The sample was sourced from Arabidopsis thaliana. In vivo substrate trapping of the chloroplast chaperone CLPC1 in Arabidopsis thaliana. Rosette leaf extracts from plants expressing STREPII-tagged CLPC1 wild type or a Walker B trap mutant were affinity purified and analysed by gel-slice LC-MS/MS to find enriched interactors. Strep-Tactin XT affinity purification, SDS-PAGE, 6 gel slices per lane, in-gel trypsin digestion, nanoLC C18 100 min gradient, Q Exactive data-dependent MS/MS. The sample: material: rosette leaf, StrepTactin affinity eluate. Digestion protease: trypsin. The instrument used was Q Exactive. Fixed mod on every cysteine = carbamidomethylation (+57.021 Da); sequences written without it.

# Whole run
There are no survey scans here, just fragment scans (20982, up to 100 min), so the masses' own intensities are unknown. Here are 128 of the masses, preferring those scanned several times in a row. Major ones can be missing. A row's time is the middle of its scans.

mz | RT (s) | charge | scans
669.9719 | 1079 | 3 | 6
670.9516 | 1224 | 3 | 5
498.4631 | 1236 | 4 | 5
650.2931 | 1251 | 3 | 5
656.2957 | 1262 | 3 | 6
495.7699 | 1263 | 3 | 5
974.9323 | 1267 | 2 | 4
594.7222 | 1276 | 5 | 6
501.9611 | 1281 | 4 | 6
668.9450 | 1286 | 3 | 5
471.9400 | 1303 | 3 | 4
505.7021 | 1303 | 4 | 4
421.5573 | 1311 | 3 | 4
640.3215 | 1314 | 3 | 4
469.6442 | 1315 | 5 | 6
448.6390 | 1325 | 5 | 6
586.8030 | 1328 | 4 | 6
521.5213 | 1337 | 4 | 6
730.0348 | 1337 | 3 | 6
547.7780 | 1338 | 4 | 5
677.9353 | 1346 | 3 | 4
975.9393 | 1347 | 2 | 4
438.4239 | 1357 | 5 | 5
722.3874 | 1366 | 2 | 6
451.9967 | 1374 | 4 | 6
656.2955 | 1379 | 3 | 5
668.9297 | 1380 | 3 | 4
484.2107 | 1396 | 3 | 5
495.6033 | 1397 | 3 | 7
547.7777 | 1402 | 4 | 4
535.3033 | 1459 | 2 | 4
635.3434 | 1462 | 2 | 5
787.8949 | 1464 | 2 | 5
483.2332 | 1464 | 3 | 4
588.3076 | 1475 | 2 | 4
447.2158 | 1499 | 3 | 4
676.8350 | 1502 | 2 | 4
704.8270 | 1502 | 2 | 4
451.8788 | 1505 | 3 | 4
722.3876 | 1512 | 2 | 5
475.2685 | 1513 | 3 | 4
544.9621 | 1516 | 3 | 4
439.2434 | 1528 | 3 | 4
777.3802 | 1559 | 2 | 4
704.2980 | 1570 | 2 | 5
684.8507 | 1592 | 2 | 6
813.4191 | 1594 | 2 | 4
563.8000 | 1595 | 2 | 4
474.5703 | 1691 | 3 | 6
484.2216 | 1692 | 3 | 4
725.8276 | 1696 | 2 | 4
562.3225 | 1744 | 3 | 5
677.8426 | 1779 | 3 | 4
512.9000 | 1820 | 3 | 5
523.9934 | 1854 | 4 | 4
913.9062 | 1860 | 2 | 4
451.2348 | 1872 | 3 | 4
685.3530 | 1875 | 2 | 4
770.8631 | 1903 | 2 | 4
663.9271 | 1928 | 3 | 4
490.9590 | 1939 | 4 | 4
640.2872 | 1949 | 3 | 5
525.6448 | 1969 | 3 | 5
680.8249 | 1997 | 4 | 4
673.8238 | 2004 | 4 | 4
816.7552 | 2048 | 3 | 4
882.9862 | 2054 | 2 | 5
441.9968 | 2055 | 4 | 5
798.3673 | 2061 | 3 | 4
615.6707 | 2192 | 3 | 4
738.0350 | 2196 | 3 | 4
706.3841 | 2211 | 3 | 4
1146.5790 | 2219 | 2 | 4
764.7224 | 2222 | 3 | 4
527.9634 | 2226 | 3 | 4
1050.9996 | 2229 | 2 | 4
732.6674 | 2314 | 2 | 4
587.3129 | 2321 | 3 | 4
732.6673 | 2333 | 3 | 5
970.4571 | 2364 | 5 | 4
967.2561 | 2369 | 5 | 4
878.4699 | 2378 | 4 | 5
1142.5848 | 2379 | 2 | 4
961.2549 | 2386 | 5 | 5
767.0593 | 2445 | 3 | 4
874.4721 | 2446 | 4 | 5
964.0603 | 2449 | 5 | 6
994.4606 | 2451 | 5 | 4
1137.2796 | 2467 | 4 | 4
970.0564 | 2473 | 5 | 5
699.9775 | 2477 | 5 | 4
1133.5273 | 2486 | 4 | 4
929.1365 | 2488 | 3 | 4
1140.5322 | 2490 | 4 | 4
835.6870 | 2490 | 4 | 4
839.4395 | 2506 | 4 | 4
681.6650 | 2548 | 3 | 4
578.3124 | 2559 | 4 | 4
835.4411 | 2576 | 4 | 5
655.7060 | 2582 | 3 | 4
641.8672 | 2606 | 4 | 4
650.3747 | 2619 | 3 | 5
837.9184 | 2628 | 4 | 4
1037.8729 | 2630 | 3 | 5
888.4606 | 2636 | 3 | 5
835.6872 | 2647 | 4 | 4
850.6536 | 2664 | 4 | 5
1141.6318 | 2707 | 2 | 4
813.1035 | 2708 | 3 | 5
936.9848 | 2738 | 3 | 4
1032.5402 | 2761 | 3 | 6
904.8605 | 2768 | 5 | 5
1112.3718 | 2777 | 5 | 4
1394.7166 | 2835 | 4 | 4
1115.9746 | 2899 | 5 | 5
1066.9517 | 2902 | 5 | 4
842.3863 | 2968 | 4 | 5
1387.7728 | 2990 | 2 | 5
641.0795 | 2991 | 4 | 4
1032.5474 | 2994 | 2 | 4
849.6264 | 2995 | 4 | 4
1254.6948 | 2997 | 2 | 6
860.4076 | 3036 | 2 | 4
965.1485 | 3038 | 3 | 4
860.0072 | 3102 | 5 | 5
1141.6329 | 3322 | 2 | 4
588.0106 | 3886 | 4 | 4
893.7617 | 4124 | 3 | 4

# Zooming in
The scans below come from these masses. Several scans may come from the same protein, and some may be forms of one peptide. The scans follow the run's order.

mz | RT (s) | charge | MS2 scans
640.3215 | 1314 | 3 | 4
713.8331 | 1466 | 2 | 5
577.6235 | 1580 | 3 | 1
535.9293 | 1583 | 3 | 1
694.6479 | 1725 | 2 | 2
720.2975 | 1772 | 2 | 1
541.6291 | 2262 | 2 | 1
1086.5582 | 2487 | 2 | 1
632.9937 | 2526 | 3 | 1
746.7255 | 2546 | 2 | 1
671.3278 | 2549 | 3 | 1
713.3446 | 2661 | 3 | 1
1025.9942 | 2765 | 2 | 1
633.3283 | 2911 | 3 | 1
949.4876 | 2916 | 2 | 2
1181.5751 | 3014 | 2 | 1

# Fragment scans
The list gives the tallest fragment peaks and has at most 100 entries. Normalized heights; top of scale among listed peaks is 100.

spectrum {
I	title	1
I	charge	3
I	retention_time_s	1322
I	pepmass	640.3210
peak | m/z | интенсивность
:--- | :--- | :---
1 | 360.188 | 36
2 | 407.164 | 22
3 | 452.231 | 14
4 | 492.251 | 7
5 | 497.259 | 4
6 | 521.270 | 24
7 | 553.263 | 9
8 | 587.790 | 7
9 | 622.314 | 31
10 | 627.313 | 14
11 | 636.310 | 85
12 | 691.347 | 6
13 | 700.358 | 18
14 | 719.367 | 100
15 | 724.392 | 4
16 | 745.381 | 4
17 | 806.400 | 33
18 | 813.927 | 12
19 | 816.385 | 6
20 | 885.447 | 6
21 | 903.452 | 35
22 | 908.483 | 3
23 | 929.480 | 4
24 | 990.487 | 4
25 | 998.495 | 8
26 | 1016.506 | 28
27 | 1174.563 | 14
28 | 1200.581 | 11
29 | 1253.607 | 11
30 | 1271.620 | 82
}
Peptide matches:
1. YENLKPPSSPSPTASSTR [99%]
From: Protein TIC 62, chloroplastic (TIC62, Q8H0U5)
Fragment assignments: y7^2+ = 360.188, y9^2+ = 452.231, y5 = 521.270, internal-PPSSPS = 553.263, y12^2+ = 587.790, y6 = 622.314, y13-18^2+ = 627.313, y13^2+ = 636.310, b13-17^2+ = 691.347, y14^2+ = 700.358, y7 = 719.367, b6 = 745.381, y8 = 806.400, y16^2+ = 813.927, y9-18 = 885.447, y9 = 903.452, b8 = 929.480, y10 = 990.487, b9-18 = 998.495, b9 = 1016.506, y12 = 1174.563, b11 = 1200.581, y13-18 = 1253.607, y13 = 1271.620

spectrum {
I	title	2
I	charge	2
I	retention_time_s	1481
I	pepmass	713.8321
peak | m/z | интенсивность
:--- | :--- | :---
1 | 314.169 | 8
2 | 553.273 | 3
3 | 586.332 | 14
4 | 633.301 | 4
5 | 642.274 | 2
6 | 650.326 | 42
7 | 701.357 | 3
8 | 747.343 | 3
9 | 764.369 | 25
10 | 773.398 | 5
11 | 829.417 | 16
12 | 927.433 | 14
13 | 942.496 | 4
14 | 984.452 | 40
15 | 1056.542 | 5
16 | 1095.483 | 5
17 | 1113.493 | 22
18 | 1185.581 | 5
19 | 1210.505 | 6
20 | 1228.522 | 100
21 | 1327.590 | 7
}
Peptide matches: unidentified

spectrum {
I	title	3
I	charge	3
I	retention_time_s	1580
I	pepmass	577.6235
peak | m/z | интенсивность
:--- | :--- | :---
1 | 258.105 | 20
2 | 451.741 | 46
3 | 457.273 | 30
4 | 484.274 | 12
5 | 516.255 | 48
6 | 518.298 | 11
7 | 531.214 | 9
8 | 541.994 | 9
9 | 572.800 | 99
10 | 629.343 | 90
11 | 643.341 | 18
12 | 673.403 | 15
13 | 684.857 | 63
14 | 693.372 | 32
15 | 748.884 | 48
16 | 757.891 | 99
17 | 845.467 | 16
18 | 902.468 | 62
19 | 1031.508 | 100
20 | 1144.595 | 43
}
Peptide matches:
1. SEEQLLEGGDRELQK [99%]
From: Stromal processing peptidase, chloroplastic (SPP, Q9FIH8)
Fragment assignments: y8^2+ = 451.741, internal-EQLL = 484.274, y9^2+ = 516.255, y10^2+ = 572.800, y11^2+ = 629.343, y5 = 673.403, y12-17^2+ = 684.857, y12^2+ = 693.372, y13-18^2+ = 748.884, y13^2+ = 757.891, y8 = 902.468, y9 = 1031.508, y10 = 1144.595

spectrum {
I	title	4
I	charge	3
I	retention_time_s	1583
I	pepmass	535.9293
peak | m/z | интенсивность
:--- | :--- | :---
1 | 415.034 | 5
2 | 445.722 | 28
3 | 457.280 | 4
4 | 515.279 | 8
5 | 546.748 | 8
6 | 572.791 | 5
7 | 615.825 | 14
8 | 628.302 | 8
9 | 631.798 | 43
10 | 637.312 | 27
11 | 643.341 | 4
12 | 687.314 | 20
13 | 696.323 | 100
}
Peptide matches:
1. TLEGISDIRDESDR [90%]
From: DNA gyrase subunit A, chloroplastic/mitochondrial (GYRA, Q9CAF6)
Fragment assignments: y7^2+ = 445.722, y9^2+ = 546.748, y11^2+ = 631.798, y12-18^2+ = 687.314, y12^2+ = 696.323

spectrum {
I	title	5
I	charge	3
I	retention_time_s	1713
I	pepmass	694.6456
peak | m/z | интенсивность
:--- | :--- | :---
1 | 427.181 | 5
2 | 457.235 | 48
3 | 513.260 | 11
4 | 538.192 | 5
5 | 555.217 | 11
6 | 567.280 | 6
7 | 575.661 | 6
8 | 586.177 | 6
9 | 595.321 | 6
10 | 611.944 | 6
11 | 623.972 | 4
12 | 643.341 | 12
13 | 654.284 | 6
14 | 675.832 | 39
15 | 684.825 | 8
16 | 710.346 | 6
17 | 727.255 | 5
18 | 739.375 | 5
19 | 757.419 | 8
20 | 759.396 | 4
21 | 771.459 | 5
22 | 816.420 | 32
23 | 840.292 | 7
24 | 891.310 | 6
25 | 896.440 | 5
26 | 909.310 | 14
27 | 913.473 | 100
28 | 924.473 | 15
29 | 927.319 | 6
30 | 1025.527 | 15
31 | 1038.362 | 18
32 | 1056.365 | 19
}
Peptide matches:
1. EAASVEDNSELPGGNNDVLK and an aluminium ion in place of three protons (+23.958 Da), position not fixed by the fragments [40%]
From: Protein TIC 62, chloroplastic (TIC62, Q8H0U5), if the peptide is right
Fragment assignments: y9^2+ = 457.235, internal-PGGNND = 555.217, y7 = 759.396, y8 = 816.420, b8 = 840.292, y9-17 = 896.440, b9-18 = 909.310, y9 = 913.473, b9 = 927.319, b10-18 = 1038.362, b10 = 1056.365

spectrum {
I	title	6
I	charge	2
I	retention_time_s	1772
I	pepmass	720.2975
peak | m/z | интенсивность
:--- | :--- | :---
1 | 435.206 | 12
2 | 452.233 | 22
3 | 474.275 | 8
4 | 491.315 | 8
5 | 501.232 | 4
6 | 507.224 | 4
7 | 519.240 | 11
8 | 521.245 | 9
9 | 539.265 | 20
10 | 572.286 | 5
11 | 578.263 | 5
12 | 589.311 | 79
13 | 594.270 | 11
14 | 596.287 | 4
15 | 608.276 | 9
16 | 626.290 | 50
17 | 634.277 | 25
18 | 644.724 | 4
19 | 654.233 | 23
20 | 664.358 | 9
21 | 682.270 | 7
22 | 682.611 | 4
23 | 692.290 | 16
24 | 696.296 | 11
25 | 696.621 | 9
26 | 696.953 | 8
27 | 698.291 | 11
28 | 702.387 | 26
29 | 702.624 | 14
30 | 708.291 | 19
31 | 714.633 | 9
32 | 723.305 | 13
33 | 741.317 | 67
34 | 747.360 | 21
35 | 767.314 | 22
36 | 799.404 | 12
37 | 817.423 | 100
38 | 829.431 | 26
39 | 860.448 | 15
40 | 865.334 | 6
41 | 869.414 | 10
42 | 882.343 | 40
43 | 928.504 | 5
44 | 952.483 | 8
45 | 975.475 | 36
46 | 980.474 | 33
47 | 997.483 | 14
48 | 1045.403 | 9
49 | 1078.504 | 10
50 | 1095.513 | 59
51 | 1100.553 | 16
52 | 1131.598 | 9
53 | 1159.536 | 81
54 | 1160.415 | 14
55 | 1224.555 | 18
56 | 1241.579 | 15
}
Peptide matches: unknown

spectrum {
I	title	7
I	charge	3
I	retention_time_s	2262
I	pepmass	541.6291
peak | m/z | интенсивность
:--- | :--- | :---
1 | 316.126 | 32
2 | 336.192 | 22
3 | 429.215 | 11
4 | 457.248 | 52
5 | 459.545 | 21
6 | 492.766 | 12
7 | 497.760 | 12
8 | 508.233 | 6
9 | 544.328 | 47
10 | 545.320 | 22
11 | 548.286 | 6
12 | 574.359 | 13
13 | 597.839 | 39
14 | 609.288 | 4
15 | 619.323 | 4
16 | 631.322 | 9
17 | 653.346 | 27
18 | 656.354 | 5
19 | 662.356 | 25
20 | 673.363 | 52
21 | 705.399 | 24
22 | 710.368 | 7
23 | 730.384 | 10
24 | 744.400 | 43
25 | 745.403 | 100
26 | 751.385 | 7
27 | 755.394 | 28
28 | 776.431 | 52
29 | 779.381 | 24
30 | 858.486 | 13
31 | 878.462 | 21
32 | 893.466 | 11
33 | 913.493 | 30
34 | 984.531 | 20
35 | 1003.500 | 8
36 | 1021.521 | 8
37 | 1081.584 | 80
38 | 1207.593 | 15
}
Peptide matches:
1. IWELPAHAMTGLVGK [99%]
From: 4-alpha-glucanotransferase DPE2 (DPE2, Q8RXD9)
Fragment assignments: internal-WE = 316.126, b3 = 429.215, y9^2+ = 457.248, y10^2+ = 492.766, internal-PAHAM = 508.233, y6 = 574.359, y12^2+ = 597.839, y13-18^2+ = 653.346, y13^2+ = 662.356, y7 = 705.399, b13^2+ = 710.368, y14^2+ = 755.394, y8 = 776.431, y9 = 913.493, y10 = 984.531, y11 = 1081.584, b11 = 1207.593

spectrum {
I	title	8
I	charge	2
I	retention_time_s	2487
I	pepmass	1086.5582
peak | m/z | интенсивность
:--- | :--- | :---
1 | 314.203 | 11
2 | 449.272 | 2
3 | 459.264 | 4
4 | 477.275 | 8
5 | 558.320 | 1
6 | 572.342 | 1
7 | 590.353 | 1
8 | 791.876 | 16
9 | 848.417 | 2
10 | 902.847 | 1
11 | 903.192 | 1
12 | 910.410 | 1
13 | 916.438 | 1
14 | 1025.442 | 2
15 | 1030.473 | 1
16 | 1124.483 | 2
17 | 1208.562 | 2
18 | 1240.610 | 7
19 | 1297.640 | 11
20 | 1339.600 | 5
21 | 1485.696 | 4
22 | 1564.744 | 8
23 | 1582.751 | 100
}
Peptide matches:
1. SILYIPGMGPLNNEDVTNPK [99%]
From: Heat shock protein 90-5, chloroplastic (HSP90-5, Q9SIF2)
Fragment assignments: b3 = 314.203, a4 = 449.272, y4 = 459.264, b4 = 477.275, y5 = 558.320, b5-18 = 572.342, b5 = 590.353, y15^2+ = 791.876, y16^2+ = 848.417, y8 = 916.438, y9 = 1030.473, y11 = 1240.610, y12 = 1297.640, y14 = 1485.696, y15-18 = 1564.744, y15 = 1582.751

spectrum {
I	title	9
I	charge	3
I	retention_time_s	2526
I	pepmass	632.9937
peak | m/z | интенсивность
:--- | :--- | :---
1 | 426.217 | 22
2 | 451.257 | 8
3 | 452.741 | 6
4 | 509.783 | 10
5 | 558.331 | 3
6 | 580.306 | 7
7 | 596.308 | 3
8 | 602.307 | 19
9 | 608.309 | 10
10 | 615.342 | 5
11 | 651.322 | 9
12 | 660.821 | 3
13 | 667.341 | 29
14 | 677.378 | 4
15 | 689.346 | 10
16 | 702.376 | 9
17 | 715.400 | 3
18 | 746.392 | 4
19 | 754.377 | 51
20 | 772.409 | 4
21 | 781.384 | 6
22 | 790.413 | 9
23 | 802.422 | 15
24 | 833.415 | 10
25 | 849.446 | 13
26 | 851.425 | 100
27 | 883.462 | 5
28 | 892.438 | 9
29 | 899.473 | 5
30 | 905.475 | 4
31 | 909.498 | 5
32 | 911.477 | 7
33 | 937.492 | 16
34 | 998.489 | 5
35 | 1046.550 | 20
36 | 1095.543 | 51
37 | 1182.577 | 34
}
Peptide matches:
1. LGFFLHSPFPSSEIYR [98%]
From: Probable alpha,alpha-trehalose-phosphate synthase [UDP-forming] 8 (TPS8, Q0WUI9) (or a close relative)
Fragment assignments: y7^2+ = 426.217, y3 = 451.257, y4 = 580.306, y11-18^2+ = 651.322, y5 = 667.341, b6 = 715.400, y6 = 754.377, y13-18^2+ = 781.384, y13^2+ = 790.413, b7 = 802.422, y7-18 = 833.415, y7 = 851.425, y15^2+ = 892.438, b8 = 899.473, y8 = 998.489, b9 = 1046.550, y9 = 1095.543, y10 = 1182.577

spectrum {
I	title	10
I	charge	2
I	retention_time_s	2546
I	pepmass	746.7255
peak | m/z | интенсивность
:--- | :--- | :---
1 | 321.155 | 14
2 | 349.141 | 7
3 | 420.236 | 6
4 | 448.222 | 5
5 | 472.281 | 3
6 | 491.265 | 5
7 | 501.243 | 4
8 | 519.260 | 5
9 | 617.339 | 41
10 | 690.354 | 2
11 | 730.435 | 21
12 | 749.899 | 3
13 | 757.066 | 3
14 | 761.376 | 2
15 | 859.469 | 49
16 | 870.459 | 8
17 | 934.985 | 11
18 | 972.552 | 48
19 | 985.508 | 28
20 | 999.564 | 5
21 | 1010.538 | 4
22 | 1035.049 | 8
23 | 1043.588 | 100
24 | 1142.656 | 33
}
Peptide matches: unidentified

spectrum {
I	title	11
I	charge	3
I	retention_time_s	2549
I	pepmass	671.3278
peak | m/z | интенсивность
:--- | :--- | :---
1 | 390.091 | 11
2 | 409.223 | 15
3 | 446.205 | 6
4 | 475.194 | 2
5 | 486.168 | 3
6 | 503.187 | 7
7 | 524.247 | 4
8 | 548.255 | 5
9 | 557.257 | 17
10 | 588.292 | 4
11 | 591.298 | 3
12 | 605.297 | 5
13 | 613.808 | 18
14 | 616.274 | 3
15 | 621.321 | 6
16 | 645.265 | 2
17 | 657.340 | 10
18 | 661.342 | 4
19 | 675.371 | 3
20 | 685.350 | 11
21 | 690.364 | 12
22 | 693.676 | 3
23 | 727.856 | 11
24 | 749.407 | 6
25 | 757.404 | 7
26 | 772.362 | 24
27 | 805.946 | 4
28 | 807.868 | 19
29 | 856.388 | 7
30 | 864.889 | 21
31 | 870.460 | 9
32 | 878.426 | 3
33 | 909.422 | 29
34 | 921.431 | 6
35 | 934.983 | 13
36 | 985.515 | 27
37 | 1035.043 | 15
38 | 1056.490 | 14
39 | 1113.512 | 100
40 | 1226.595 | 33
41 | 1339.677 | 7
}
Peptide matches:
1. GLLNCDLIGFHTFDYAR [99%]
From: Probable alpha,alpha-trehalose-phosphate synthase [UDP-forming] 8 (TPS8, Q0WUI9) (or a close relative)
Fragment assignments: y3 = 409.223, y7-18^2+ = 446.205, y4 = 524.247, y9-18^2+ = 548.255, y9^2+ = 557.257, y10^2+ = 613.808, y11-18^2+ = 661.342, y12^2+ = 727.856, y6 = 772.362, y13^2+ = 807.868, y14-17^2+ = 856.388, y14^2+ = 864.889, y7 = 909.422, y15^2+ = 921.431, y8 = 1056.490, y9 = 1113.512, y10 = 1226.595, y11 = 1339.677

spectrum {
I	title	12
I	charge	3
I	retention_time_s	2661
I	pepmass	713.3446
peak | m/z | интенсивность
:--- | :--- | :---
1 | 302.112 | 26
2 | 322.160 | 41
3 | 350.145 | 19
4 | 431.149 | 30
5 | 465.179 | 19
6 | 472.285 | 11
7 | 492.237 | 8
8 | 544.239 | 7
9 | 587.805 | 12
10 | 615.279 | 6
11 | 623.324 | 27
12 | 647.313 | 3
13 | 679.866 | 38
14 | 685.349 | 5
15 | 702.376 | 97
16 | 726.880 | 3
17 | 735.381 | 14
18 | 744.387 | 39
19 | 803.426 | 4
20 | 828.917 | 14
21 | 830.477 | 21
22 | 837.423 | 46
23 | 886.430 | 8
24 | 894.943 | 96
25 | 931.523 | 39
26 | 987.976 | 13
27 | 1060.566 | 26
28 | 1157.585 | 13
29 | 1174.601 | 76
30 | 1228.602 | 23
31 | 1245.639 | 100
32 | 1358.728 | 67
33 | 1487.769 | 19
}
Peptide matches:
1. YWDWELANETKPLWMR [99%]
From: Heat shock protein 90-5, chloroplastic (HSP90-5, Q9SIF2)
Fragment assignments: internal-WD = 302.112, a2 = 322.160, b2 = 350.145, b3 = 465.179, y3 = 492.237, internal-DWEL = 544.239, y9^2+ = 587.805, y10^2+ = 623.324, y11^2+ = 679.866, y5-17 = 685.349, y5 = 702.376, y12-18^2+ = 735.381, y12^2+ = 744.387, y13-17^2+ = 828.917, y6 = 830.477, y13^2+ = 837.423, y14-17^2+ = 886.430, y14^2+ = 894.943, y7 = 931.523, y15^2+ = 987.976, y8 = 1060.566, y9-17 = 1157.585, y9 = 1174.601, y10-17 = 1228.602, y10 = 1245.639, y11 = 1358.728, y12 = 1487.769

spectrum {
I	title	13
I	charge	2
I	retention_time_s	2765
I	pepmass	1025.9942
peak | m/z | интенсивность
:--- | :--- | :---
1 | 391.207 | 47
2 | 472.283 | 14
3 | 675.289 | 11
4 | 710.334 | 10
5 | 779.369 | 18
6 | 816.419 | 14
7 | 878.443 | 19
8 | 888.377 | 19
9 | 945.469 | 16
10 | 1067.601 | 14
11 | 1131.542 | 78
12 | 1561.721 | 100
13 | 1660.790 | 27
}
Peptide matches:
1. LNYVDDSIWEADCLIPK [90%]
From: 4-alpha-glucanotransferase DPE2 (DPE2, Q8RXD9)
Fragment assignments: y7 = 816.419, y8 = 945.469, y9 = 1131.542, y13 = 1561.721, y14 = 1660.790

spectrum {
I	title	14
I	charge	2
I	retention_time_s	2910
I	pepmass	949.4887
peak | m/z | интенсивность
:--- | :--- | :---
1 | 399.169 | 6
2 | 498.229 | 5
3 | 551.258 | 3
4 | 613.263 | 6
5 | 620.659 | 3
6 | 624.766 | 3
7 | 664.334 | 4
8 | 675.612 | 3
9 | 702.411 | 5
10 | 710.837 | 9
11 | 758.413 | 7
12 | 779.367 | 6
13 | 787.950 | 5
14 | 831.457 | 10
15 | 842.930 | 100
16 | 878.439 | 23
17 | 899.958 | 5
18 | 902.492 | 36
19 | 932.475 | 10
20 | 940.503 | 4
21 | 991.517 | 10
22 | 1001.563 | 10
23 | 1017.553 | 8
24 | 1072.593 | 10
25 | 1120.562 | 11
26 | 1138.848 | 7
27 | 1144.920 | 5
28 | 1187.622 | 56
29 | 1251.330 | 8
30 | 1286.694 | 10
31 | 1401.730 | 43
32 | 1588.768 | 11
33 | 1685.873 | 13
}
Peptide matches:
1. VNPWDVDAVAEAVNSALK [99%]
From: Probable alpha,alpha-trehalose-phosphate synthase [UDP-forming] 8 (TPS8, Q0WUI9)
Fragment assignments: internal-PWD = 399.169, internal-PWDVD = 613.263, y7 = 702.411, y8 = 831.457, y16^2+ = 842.930, y17^2+ = 899.958, y9 = 902.492, y10 = 1001.563, y11 = 1072.593, y12 = 1187.622, y13 = 1286.694, y14 = 1401.730

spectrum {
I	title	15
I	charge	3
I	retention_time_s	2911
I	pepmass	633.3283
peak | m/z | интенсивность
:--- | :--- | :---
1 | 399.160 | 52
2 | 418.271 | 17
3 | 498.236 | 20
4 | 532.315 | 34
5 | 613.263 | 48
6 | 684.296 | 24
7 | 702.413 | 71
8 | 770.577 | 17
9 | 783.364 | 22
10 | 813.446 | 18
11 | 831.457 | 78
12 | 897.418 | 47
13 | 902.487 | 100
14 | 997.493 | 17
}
The same neutral mass as scan 14, at another charge and at about the same time. The peaks in common include scan 14's y7, y8 and y9.
Peptide matches:
1. VNPWDVDAVAEAVNSALK [90%]
From: Probable alpha,alpha-trehalose-phosphate synthase [UDP-forming] 8 (TPS8, Q0WUI9)
Fragment assignments: y4 = 418.271, internal-PWDV = 498.236, y5 = 532.315, internal-PWDVD = 613.263, y7 = 702.413, y8-18 = 813.446, y8 = 831.457, b8 = 897.418, y9 = 902.487

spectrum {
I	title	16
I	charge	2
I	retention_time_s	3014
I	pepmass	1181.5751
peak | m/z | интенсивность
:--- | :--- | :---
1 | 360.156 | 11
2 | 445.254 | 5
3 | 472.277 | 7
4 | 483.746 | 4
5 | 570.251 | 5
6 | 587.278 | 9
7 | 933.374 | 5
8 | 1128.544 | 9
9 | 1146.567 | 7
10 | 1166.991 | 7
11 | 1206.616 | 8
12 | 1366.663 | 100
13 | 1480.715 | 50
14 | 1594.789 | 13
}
Peptide matches: unknown

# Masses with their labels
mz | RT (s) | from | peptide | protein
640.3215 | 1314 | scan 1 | YENLKPPSSPSPTASSTR | TIC62
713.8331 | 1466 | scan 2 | unknown | -
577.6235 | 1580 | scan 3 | SEEQLLEGGDRELQK | SPP
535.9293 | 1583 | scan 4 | TLEGISDIRDESDR | GYRA
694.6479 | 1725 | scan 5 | EAASVEDNSELPGGNNDVLK with an aluminium ion in place of three protons (+23.958 Da) (unlocalised) (only a guess) | TIC62, if the peptide is right
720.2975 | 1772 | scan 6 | unknown | -
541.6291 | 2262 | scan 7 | IWELPAHAMTGLVGK | DPE2
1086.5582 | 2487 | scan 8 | SILYIPGMGPLNNEDVTNPK | HSP90-5
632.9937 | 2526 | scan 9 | LGFFLHSPFPSSEIYR | TPS8 (or a close relative)
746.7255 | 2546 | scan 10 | unknown | -
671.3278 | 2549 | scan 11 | GLLNCDLIGFHTFDYAR | TPS8 (or a close relative)
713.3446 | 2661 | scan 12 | YWDWELANETKPLWMR | HSP90-5
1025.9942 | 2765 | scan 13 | LNYVDDSIWEADCLIPK | DPE2
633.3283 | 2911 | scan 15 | VNPWDVDAVAEAVNSALK | TPS8
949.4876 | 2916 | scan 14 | VNPWDVDAVAEAVNSALK | TPS8
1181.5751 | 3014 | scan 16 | unknown | -

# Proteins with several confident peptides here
- Scans 7 and 13: 2 peptides of 4-alpha-glucanotransferase DPE2 (DPE2, Q8RXD9). These scans cover residues 200-216 and 571-585 of its 955 residues.
- Scans 8 and 12: 2 peptides of Heat shock protein 90-5, chloroplastic (HSP90-5, Q9SIF2). These scans cover residues 323-338 and 378-397 of its 780 residues.
- Scans 9, 11, 14 and 15: 3 peptides of Probable alpha,alpha-trehalose-phosphate synthase [UDP-forming] 8 (TPS8, Q0WUI9). These scans cover residues 223-238, 249-265 and 489-506 of its 856 residues. 2 of the peptides could also come from a close relative.